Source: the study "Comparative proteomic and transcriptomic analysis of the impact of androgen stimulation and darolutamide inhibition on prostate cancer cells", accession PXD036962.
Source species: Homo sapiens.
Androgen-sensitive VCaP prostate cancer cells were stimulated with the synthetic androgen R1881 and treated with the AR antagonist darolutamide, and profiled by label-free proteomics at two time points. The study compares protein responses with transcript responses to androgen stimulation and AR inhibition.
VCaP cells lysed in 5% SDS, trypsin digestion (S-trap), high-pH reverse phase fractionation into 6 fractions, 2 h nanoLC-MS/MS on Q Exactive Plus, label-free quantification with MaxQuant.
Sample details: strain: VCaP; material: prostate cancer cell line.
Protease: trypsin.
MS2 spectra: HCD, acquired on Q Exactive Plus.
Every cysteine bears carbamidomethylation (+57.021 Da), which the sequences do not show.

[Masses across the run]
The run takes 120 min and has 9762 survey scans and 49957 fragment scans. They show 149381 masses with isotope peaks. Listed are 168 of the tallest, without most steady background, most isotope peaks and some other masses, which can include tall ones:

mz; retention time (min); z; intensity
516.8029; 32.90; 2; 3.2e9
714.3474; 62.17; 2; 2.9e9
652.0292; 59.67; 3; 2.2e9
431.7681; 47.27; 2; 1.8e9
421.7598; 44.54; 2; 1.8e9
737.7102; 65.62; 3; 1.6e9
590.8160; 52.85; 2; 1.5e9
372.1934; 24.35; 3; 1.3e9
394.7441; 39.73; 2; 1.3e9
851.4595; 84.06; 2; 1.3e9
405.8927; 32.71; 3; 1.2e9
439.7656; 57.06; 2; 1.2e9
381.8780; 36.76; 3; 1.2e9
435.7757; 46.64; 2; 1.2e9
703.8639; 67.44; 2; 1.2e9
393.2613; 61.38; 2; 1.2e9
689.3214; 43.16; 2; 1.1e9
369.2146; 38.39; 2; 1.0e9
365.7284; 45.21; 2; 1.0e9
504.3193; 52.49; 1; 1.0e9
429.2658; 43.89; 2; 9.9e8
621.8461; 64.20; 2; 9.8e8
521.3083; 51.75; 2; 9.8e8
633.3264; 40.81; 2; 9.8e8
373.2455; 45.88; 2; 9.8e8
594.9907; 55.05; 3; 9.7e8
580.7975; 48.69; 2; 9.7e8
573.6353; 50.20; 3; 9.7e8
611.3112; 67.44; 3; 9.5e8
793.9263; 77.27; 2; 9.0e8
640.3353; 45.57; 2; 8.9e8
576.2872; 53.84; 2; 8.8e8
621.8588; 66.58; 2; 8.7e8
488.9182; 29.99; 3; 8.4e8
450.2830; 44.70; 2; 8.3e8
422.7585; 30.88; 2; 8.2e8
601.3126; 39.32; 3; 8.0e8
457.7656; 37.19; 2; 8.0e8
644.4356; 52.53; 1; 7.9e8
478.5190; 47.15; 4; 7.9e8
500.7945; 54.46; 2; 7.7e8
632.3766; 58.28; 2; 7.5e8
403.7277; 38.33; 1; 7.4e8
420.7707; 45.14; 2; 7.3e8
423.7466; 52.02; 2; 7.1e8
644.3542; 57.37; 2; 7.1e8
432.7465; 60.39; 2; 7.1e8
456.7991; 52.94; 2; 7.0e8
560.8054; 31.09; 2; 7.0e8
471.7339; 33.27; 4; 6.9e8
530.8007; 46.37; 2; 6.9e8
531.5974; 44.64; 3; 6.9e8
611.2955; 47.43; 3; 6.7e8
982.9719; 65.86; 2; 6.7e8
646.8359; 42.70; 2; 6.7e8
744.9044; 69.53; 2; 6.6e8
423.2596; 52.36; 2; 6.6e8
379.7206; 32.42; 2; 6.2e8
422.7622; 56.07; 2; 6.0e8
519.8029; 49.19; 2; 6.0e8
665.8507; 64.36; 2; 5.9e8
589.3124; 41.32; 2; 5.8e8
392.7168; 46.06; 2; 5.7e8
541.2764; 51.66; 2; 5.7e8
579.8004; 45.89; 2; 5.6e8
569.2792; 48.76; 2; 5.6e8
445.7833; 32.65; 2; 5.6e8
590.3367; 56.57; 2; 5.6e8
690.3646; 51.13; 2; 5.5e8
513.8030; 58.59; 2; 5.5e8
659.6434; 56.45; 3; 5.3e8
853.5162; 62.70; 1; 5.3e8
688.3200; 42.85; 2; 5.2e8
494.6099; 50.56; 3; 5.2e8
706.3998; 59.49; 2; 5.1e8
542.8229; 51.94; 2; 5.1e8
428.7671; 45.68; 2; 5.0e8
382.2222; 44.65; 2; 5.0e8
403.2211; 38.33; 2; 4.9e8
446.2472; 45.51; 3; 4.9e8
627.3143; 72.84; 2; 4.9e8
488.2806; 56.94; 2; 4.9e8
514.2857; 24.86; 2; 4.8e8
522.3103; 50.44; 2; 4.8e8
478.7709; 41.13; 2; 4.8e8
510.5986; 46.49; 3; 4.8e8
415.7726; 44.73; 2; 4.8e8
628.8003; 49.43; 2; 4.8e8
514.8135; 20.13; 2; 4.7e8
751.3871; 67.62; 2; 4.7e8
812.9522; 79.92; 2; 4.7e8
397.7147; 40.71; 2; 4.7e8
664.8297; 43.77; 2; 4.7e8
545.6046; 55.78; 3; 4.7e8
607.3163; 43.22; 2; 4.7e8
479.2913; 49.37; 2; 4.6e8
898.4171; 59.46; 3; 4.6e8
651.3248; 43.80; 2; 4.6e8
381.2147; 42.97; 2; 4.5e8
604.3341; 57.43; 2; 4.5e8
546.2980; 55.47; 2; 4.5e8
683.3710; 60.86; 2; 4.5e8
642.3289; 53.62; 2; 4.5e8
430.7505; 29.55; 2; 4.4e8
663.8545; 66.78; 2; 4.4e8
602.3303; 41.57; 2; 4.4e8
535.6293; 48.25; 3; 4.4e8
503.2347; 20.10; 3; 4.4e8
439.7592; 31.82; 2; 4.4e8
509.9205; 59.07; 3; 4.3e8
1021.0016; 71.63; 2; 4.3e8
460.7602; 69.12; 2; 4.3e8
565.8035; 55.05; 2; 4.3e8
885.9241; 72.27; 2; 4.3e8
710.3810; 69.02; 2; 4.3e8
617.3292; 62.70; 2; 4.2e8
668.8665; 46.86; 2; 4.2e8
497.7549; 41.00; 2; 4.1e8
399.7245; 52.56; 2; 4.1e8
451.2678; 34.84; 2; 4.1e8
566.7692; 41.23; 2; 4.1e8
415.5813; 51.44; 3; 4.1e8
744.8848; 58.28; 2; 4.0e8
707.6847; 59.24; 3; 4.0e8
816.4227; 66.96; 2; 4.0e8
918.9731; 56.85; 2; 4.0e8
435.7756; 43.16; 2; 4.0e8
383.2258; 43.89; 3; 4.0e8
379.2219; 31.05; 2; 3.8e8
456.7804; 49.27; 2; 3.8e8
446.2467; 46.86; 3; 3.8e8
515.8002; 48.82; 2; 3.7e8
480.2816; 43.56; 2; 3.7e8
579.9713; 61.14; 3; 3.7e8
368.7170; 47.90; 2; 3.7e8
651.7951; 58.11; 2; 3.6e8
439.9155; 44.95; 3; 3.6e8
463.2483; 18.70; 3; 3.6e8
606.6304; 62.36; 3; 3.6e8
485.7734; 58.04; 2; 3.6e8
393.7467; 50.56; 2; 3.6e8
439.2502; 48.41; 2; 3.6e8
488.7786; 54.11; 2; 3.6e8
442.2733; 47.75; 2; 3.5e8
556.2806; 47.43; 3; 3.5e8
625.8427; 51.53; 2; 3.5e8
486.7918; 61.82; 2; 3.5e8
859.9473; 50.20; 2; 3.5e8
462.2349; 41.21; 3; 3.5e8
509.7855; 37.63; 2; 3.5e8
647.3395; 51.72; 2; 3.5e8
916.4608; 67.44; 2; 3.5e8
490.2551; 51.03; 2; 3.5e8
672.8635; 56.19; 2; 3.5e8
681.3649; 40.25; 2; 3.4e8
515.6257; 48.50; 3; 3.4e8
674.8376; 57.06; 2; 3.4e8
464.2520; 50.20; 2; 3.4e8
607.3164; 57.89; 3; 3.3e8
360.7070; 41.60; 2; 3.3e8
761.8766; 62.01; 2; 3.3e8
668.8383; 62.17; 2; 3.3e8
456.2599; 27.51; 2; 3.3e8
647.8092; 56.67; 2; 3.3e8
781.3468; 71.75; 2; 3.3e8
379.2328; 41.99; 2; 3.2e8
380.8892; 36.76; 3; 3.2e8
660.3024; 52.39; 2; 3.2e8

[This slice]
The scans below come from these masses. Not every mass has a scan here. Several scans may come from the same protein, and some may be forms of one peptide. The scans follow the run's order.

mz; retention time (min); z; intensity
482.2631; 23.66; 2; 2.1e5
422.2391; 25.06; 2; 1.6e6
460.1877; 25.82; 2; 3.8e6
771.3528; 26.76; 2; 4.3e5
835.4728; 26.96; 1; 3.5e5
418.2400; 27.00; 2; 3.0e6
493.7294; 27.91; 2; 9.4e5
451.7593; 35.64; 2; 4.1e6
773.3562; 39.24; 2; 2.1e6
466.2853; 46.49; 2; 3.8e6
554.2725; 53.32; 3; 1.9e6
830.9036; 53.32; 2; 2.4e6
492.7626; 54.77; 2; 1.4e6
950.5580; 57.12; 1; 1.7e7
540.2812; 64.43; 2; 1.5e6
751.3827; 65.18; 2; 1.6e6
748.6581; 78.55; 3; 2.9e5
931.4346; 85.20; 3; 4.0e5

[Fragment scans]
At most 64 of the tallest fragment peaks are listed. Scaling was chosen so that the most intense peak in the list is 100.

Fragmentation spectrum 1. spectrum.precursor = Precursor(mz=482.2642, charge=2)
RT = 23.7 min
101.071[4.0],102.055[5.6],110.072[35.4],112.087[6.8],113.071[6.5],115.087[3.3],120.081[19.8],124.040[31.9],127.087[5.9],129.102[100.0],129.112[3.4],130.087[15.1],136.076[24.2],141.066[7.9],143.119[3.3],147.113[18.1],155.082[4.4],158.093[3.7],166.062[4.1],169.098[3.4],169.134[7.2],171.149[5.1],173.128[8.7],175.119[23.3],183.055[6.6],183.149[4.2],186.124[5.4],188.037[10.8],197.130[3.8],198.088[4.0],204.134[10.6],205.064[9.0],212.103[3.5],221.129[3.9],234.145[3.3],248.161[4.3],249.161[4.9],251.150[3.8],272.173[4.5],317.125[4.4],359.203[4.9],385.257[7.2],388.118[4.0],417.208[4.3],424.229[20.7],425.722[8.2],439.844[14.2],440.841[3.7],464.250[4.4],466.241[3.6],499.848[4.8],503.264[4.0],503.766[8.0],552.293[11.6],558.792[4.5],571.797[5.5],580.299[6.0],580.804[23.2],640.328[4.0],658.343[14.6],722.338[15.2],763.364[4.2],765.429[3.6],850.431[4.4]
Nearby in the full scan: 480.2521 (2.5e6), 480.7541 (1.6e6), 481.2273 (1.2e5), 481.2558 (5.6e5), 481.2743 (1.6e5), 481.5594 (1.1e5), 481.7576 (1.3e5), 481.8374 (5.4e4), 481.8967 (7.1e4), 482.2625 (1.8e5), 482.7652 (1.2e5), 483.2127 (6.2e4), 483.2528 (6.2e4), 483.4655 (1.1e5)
Assignments:
102.06	immonium E
129.10	y1-H2O
130.09	y1-NH3
147.11	y1
186.12	y2-H2O
204.13	y2
417.21	y7-NH3²⁺
425.72	y7²⁺
464.25	y4
658.34	y6-CH4SO
722.34	y6
850.43	y7
Call: LKEEM[Oxidation]LGK
Probability correct: 40%
Not ruled out: LKEIM[Oxidation]EGK (40%)

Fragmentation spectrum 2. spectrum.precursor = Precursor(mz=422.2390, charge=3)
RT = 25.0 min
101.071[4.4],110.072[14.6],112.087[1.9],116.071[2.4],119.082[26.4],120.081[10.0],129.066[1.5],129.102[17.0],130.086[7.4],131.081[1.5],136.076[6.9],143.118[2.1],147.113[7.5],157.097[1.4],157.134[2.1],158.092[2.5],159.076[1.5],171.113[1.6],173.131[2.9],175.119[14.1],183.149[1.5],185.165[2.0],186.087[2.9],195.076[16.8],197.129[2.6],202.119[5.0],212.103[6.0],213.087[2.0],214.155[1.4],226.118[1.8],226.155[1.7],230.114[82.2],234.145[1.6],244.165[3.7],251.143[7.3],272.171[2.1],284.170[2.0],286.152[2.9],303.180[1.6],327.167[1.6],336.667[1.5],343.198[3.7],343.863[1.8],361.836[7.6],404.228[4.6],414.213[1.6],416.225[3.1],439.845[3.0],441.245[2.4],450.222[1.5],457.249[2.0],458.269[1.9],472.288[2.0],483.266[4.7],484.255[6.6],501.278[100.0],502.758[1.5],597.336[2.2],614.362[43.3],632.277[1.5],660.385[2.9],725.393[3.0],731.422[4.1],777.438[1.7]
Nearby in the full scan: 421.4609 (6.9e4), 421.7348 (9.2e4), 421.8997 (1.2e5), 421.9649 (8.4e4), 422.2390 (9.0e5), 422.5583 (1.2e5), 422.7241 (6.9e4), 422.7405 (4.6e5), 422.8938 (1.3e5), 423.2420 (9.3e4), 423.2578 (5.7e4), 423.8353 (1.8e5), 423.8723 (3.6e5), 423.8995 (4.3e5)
Assignments: none
Call: unidentified

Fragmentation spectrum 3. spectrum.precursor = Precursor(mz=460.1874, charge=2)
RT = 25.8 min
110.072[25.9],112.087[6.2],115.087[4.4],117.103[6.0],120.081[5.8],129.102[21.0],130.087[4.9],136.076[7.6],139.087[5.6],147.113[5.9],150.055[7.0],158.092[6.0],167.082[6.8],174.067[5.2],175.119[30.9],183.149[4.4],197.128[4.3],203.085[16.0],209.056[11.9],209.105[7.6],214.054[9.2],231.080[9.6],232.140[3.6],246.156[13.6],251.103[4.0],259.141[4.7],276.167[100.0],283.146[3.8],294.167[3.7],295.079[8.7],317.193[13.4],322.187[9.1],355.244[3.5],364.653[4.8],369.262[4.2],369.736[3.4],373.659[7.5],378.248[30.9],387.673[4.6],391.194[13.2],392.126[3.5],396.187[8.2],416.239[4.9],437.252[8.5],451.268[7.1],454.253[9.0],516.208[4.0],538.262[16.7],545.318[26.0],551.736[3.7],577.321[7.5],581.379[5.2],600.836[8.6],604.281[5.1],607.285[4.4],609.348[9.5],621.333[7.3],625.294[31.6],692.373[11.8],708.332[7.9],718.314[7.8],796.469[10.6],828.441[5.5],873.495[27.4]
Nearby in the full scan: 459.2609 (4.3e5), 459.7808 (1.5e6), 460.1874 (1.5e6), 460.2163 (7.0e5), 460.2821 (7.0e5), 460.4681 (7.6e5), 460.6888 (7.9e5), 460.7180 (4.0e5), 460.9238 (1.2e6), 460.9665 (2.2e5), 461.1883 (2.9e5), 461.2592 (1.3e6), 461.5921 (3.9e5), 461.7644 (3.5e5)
Assignments:
112.09	immonium R-NH3
120.08	immonium F
158.09	y1-NH3
175.12	y1
231.08	b2-CH4SO
259.14	y2-NH3
276.17	y2
295.08	b2
391.19	y3
538.26	y4
607.29	y5-H2O
625.29	y5
708.33	y6-CH4SO
Call: M[Oxidation]M[Oxidation]SFDTR
Probability correct: 99%

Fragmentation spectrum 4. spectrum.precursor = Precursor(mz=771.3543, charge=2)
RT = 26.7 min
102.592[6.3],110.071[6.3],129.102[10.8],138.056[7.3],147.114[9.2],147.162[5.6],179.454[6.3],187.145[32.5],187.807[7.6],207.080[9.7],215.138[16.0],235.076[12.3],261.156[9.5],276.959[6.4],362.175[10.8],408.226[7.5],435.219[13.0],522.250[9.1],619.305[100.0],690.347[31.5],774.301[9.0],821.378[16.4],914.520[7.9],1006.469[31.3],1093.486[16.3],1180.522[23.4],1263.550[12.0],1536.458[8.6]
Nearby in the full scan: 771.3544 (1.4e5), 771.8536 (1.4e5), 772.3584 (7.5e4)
Assignments:
129.10	y1-H2O
147.11	y1
187.15	a2
207.08	int M[Oxidation]S-CO
215.14	b2
235.08	int M[Oxidation]S
261.16	y2
362.18	b3
435.22	y4
522.25	y5
619.31	y6
690.35	y7
821.38	y8
1006.47	y10
1093.49	y11
1180.52	y12
1263.55	b13-H2O
Call: TLM[Oxidation]SSGQMAPSSSNK
Probability correct: 99%

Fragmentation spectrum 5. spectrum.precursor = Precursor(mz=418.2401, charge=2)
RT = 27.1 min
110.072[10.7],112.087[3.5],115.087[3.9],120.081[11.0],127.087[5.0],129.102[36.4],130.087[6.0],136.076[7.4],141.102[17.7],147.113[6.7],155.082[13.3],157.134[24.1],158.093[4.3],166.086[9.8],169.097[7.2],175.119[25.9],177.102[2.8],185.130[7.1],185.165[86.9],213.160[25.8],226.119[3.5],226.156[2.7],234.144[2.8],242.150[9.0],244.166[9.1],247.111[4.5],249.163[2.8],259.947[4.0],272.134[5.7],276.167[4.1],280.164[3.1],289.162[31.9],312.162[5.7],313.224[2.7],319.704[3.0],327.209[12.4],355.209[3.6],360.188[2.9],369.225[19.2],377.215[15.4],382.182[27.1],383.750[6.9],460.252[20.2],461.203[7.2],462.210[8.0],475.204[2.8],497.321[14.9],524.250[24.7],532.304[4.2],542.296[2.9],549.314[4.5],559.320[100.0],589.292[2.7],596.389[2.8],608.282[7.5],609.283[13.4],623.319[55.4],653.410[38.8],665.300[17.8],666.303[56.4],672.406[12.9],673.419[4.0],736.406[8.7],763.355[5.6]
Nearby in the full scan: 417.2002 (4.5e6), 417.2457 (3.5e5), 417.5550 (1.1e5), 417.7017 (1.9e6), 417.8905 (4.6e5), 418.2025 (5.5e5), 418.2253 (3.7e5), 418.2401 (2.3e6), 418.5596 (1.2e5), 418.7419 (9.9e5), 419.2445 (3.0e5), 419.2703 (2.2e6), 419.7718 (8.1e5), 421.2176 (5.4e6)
Assignments:
112.09	immonium R-NH3
158.09	y1-NH3
175.12	y1
185.17	a2
213.16	b2
276.17	y2
280.16	y5-CH4SO²⁺
312.16	y5²⁺
360.19	y3-NH3
377.22	y3
460.25	y4-CH4SO
524.25	y4
542.30	b5-H2O
559.32	y5-CH4SO
623.32	y5
672.41	y6-CH4SO
736.41	y6
Call: VIVM[Oxidation]TTR
Probability correct: 99%

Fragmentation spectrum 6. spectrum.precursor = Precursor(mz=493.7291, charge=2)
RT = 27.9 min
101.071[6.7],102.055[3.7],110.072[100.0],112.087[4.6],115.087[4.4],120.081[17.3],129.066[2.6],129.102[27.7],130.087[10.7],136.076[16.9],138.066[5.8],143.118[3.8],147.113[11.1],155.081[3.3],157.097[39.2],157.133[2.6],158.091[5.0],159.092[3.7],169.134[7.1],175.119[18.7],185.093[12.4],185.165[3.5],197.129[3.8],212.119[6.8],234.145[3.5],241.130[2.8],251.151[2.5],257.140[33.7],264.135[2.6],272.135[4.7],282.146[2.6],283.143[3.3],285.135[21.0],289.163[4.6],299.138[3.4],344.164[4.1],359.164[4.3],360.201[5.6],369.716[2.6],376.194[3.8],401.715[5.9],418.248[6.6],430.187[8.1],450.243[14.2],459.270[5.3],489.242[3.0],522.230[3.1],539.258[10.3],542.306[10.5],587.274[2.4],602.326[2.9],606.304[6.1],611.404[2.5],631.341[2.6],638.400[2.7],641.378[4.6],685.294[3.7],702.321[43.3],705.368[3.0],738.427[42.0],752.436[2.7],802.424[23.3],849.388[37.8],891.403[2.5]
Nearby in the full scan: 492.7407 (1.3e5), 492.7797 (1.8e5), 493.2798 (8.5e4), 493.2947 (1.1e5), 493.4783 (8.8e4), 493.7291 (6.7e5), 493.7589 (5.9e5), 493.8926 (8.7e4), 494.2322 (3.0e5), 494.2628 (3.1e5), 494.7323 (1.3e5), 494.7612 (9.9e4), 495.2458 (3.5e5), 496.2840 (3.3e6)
Assignments:
110.07	immonium H
112.09	immonium R-NH3
120.08	immonium F
136.08	immonium Y
158.09	y1-NH3
175.12	y1
257.14	a2
272.14	y2-NH3
285.14	b2
289.16	y2
359.16	y3-NH3
376.19	y3
430.19	b3-H2O
522.23	y4-NH3
539.26	y4
685.29	y5-NH3
702.32	y5
849.39	y6
Call: HFYYSNR
Probability correct: 99%
Apparently also in the isolation window: SPPVM[Oxidation]VAGGR (2+), giving b2 185.09, b3 282.15, y4 360.20, y5 459.27, y6 606.30, y7 705.37, y8 802.42

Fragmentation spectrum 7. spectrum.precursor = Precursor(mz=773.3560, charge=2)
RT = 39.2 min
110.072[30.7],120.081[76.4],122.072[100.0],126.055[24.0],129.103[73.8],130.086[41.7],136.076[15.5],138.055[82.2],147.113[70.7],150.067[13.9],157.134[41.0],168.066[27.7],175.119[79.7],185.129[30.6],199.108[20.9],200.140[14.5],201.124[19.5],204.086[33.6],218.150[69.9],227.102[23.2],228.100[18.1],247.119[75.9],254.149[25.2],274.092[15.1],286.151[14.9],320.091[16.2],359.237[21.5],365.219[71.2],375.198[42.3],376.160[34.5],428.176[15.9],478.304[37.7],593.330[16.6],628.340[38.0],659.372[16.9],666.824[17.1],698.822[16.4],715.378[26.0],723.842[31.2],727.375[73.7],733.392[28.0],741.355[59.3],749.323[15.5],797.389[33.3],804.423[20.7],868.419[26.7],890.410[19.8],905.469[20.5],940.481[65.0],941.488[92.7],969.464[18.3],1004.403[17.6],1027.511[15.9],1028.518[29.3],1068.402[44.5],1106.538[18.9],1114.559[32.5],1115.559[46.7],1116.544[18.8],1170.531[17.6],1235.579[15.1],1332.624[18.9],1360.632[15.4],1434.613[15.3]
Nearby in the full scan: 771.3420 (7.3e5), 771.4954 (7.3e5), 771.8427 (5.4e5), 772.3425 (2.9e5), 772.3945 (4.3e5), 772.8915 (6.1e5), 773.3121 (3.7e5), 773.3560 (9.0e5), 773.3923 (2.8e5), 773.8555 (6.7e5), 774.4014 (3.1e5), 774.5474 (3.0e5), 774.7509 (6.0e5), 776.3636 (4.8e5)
Assignments:
110.07	immonium H
120.08	immonium F
129.10	y1-H2O
130.09	y1-NH3
147.11	y1
200.14	y2-H2O
201.12	y2-NH3
218.15	y2
365.22	y3
428.18	int PESN
478.30	y4
593.33	y5
1068.40	b10
Call: [Formyl]-HPESNTAGMDIFAK
Probability correct: 25%
Not ruled out: HPES[Formyl]NTAGMDIFAK (10%)

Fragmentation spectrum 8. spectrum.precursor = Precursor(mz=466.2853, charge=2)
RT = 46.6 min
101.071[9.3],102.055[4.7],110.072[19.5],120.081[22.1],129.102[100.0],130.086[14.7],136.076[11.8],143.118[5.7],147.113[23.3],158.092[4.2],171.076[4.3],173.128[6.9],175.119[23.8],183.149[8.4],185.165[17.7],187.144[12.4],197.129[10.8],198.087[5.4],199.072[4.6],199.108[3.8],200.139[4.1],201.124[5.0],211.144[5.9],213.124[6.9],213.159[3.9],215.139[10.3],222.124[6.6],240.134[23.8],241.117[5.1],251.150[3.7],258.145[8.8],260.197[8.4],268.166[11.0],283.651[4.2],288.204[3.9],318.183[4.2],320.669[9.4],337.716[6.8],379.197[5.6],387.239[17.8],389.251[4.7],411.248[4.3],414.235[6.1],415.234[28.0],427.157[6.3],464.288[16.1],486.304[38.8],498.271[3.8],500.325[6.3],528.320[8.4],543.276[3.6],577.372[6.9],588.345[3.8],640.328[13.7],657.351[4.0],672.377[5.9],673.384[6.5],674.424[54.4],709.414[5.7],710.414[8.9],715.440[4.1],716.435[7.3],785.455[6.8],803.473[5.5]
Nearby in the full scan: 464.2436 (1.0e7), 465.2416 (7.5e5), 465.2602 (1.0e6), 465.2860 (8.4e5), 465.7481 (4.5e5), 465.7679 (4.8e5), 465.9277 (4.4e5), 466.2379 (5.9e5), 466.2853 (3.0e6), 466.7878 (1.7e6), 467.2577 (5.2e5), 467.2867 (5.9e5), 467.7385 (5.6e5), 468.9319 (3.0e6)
Assignments:
102.06	immonium E
120.08	immonium F
129.10	y1-H2O
130.09	y1-NH3
147.11	y1
240.13	b2-H2O
241.12	b2-NH3
258.15	b2
260.20	y2
268.17	int PLG
318.18	int LGF
337.72	y6²⁺
415.23	int PLGF
464.29	y4
528.32	int PLGFI
577.37	y5
672.38	b6
674.42	y6
785.46	b7
803.47	y7
Call: KEPLGFIK
Probability correct: 99%

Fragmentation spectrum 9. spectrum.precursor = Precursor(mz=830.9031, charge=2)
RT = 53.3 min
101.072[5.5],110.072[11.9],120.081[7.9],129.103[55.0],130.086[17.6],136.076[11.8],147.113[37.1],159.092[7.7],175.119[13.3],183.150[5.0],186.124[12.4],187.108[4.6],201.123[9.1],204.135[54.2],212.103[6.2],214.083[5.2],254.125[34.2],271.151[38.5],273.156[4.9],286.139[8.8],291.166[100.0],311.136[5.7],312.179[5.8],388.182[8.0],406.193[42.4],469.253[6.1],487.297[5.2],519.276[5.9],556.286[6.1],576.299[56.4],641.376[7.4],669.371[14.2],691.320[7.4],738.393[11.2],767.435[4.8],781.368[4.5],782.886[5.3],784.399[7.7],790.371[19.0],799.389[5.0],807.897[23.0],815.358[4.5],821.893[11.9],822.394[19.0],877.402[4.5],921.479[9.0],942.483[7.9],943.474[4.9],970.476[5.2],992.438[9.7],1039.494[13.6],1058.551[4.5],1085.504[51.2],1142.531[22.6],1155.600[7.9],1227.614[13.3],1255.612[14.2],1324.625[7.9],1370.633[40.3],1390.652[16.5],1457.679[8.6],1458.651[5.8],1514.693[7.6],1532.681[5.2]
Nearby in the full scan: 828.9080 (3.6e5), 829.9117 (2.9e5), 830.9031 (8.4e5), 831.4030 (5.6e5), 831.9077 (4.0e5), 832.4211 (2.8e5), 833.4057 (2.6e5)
Assignments:
129.10	y1-H2O
130.09	y1-NH3
147.11	y1
159.09	immonium W
186.12	y2-H2O
187.11	y2-NH3
201.12	int SI
204.14	y2
254.13	b2-NH3
271.15	b2
273.16	y3-H2O
286.14	int PTS
291.17	y3
388.18	y4-H2O
406.19	y4
469.25	b4
519.28	y5
556.29	b5
576.30	y6
641.38	a6
669.37	b6
691.32	y7
784.40	b7
821.89	parent-H2O²⁺
822.39	parent-NH3²⁺
877.40	y8
942.48	a8
970.48	b8
992.44	y9
1085.50	b9
1142.53	b10
1227.61	a11
1255.61	b11
1370.63	b12
1390.65	y13
1457.68	b13
1514.69	b14
Call: NRPTSIS[Formyl]WDGLDSGK
Probability correct: 90%

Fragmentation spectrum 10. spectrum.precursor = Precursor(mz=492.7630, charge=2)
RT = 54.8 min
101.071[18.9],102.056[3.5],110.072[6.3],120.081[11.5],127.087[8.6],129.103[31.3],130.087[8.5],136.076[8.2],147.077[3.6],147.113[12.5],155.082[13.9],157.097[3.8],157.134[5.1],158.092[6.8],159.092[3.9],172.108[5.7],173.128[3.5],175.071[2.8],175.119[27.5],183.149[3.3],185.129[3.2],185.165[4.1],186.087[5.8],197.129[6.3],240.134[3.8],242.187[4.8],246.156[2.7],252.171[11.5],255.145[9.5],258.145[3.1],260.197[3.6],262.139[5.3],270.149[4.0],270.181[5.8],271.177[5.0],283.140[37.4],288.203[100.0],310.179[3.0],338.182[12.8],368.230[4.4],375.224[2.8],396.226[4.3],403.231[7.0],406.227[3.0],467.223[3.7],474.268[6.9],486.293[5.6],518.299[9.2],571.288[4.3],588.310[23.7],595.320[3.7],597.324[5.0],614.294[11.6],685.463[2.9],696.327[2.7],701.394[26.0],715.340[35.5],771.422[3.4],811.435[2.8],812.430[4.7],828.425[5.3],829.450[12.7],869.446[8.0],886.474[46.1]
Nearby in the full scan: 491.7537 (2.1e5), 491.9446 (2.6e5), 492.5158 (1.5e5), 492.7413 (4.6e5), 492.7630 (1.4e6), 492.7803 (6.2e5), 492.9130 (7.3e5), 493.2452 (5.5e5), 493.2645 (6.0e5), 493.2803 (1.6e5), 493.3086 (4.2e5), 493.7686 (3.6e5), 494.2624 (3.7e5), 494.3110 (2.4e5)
Assignments:
102.06	immonium E
120.08	immonium F
129.10	a1
136.08	immonium Y
157.10	b1
158.09	y1-NH3
175.12	y1
242.19	a2
252.17	b2-H2O
270.18	b2
338.18	y2
467.22	y3
518.30	b4
614.29	y4
715.34	y5
828.43	y6
Call: [Formyl]-KLTFEYR
Probability correct: 80%
Not ruled out: K[Formyl]LTFEYR (5%)

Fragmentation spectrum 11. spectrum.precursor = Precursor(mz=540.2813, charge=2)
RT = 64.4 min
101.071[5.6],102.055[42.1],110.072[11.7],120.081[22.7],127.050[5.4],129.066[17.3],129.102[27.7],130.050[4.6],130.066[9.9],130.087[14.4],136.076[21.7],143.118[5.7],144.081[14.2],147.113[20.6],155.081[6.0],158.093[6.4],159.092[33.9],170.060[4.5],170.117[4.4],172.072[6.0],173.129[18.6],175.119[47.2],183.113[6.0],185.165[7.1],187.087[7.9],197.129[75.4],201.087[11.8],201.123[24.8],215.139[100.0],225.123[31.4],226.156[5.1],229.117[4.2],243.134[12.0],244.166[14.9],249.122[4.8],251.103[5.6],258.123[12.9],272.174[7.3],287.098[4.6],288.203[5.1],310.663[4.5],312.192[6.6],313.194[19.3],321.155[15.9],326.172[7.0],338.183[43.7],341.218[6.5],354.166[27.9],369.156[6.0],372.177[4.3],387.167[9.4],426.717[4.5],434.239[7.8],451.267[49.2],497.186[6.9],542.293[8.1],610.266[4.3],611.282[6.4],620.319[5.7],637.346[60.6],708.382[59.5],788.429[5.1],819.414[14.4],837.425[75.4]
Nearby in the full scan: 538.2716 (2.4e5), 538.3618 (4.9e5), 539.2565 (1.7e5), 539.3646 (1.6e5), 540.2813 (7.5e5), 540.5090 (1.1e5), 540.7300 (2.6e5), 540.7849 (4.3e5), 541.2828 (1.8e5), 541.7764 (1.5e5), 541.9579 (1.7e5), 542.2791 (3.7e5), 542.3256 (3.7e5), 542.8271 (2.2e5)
Assignments:
102.06	a1
136.08	immonium Y
158.09	y1-NH3
159.09	immonium W
175.12	y1
201.09	int EA
215.14	a2
225.12	b2-H2O
243.13	b2
258.12	int AW
310.66	y4-NH3²⁺
321.16	y2-NH3
338.18	y2
354.17	b3-H2O
369.16	int EAW-H2O
372.18	b3
387.17	int EAW
434.24	y3-NH3
451.27	y3
611.28	b5-H2O
620.32	y4-NH3
637.35	y4
708.38	y5
819.41	y6-H2O
837.43	y6
Call: EIEAWIYR
Probability correct: 99%

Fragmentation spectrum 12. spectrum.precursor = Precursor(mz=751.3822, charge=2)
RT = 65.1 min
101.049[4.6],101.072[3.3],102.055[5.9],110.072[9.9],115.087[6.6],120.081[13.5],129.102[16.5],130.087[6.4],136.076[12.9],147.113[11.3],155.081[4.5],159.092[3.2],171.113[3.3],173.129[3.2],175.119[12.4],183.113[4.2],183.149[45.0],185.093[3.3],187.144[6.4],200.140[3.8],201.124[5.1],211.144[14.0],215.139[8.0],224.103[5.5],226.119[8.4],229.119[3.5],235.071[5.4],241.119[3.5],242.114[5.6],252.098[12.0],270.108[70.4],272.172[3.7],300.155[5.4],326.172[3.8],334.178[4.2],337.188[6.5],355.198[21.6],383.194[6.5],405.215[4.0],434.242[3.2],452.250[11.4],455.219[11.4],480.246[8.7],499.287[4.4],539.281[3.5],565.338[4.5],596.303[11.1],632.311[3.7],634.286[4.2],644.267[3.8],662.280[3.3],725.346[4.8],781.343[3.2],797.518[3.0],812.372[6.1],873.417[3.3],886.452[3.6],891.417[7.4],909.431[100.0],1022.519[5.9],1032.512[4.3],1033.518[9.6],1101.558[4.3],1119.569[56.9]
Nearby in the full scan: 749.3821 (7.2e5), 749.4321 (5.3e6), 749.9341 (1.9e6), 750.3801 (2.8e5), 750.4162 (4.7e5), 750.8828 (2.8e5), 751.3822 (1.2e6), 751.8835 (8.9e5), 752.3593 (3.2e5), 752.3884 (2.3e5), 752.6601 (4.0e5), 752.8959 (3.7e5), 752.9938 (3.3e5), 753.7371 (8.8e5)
Assignments:
102.06	immonium E
120.08	immonium F
129.10	y1-H2O
130.09	y1-NH3
147.11	y1
155.08	int GP
183.15	int PL-CO
185.09	int PS
211.14	int PL
242.11	a3
252.10	b3-H2O
270.11	b3
355.20	a4
383.19	b4
434.24	y4-H2O
452.25	y4
455.22	y9²⁺
480.25	b5
539.28	y5
596.30	y6
725.35	y7
812.37	y8
891.42	y9-H2O
909.43	y9
1022.52	y10
1101.56	y11-H2O
1119.57	y11
Call: N[Deamidated]GPLPIPSEGSGFTK
Probability correct: 98%

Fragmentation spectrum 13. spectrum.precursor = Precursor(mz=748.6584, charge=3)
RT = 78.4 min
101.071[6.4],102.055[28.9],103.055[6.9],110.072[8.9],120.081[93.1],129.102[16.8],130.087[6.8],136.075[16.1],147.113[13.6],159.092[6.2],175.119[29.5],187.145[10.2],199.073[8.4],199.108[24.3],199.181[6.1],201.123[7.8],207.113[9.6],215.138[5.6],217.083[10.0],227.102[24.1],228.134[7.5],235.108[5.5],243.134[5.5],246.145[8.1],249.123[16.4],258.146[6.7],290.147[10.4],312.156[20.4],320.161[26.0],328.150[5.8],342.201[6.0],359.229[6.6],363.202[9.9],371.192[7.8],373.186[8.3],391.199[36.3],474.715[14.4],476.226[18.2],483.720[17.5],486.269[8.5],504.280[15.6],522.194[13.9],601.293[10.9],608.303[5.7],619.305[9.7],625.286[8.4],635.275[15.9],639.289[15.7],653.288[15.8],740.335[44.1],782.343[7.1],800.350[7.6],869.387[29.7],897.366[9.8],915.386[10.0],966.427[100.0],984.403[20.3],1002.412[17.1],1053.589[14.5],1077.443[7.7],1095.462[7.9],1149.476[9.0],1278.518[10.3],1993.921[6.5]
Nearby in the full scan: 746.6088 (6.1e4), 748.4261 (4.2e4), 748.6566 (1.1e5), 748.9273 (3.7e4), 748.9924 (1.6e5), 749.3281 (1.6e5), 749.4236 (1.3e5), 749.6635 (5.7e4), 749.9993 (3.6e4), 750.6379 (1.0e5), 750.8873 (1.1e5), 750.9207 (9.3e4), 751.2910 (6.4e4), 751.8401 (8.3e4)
Assignments:
102.06	a1
110.07	immonium H
120.08	immonium F
136.08	immonium Y
159.09	immonium W
175.12	y1
199.07	int SE-H2O
199.11	int EP-CO
207.11	int SF-CO
217.08	int SE
227.10	int EP
235.11	int SF
290.15	y2
328.15	int PET
474.72	y7-H2O²⁺
476.23	y3
483.72	y7²⁺
522.19	b5-H2O
635.28	b6-H2O
639.29	y4
653.29	b6
740.34	y5
782.34	b7-H2O
800.35	b7
869.39	y6
897.37	b8-H2O
915.39	b8
966.43	y7
984.40	b9-H2O
1002.41	b9
1077.44	y8-H2O
1095.46	y8
1149.48	b10
1278.52	b11
Call: EGSEHLFDSFEPETYWDR
Probability correct: 98%

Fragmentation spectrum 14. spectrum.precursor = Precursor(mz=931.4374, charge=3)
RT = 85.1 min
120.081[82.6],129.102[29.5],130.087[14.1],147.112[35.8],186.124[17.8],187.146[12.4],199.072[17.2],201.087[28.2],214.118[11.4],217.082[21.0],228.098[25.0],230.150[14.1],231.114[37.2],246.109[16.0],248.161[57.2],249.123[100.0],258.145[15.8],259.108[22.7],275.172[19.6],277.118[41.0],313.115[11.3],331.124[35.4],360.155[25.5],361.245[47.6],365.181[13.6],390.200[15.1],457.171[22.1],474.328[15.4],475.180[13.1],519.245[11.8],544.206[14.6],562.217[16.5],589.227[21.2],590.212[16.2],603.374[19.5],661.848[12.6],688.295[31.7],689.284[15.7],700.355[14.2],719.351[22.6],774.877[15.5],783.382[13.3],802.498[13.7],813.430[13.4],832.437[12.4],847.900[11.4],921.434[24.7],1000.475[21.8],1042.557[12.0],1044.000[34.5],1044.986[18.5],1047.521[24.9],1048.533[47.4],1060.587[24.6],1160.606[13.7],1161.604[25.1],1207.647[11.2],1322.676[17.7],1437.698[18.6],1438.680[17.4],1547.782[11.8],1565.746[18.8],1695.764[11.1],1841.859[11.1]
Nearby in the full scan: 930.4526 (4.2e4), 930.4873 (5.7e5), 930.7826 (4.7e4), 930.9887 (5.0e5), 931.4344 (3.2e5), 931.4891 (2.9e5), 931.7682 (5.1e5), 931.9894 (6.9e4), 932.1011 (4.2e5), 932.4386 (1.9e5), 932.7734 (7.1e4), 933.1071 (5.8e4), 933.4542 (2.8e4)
Assignments:
120.08	immonium F
129.10	y1-H2O
130.09	y1-NH3
147.11	y1
186.12	int NV-CO
199.07	int TD-H2O
201.09	int EA
214.12	int NV
217.08	int TD
228.10	int SSA-H2O
230.15	y2-H2O
246.11	int SSA
248.16	y2
249.12	a2
258.15	int KE
259.11	b2-H2O
277.12	b2
313.12	int TDN-H2O
331.12	int TDN
360.16	b3-H2O
361.25	y3
474.33	y4
475.18	b4-H2O
589.23	b5-H2O
590.21	b5-NH3
603.37	y5
661.85	y11²⁺
688.30	b6-H2O
689.28	b6-NH3
719.35	y12²⁺
774.88	y13-NH3²⁺
783.38	y13²⁺
802.50	y7
847.90	y14²⁺
921.43	y15²⁺
1000.48	y17²⁺
1042.56	y9-H2O
1044.00	y18²⁺
1060.59	y9
1207.65	y10
1322.68	y11
1437.70	y12
1547.78	y13-H2O
1565.75	y13
1841.86	y15
Call: EFTDNVSSAFEQDDFEEAKEILTK
Probability correct: 99%

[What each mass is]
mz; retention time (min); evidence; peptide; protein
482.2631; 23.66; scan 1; LKEEM[Oxidation]LGK (only a guess); -
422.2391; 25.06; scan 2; unlabelled; -
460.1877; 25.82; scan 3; M[Oxidation]M[Oxidation]SFDTR; GNA13
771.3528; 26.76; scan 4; TLM[Oxidation]SSGQMAPSSSNK; ECPAS
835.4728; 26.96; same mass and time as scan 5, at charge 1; VIVM[Oxidation]TTR; PTPN6 (or a close relative)
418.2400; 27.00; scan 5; VIVM[Oxidation]TTR; PTPN6 (or a close relative)
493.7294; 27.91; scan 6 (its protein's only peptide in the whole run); HFYYSNR; PCGF6 (rests on one peptide)
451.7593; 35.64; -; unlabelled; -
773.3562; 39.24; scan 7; [Formyl]-HPESNTAGMDIFAK (only a guess); CLIC4, if the peptide is right
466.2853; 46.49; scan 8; KEPLGFIK; SYPL1
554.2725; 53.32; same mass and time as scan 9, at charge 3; NRPTSIS[Formyl]WDGLDSGK; PEBP1
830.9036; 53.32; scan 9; NRPTSIS[Formyl]WDGLDSGK; PEBP1
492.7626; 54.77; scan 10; [Formyl]-KLTFEYR (site uncertain); PTPA
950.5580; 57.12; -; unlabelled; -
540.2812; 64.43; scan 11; EIEAWIYR; MADD
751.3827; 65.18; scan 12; N[Deamidated]GPLPIPSEGSGFTK; ECPAS
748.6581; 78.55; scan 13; EGSEHLFDSFEPETYWDR; DEPDC5
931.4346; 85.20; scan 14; EFTDNVSSAFEQDDFEEAKEILTK; HSCB

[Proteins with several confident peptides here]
- Scans 4 and 12: 2 peptides of Proteasome adapter and scaffold protein ECM29 (ECPAS, Q5VYK3). These scans cover residues 632-646 and 823-837 of its 1845 residues.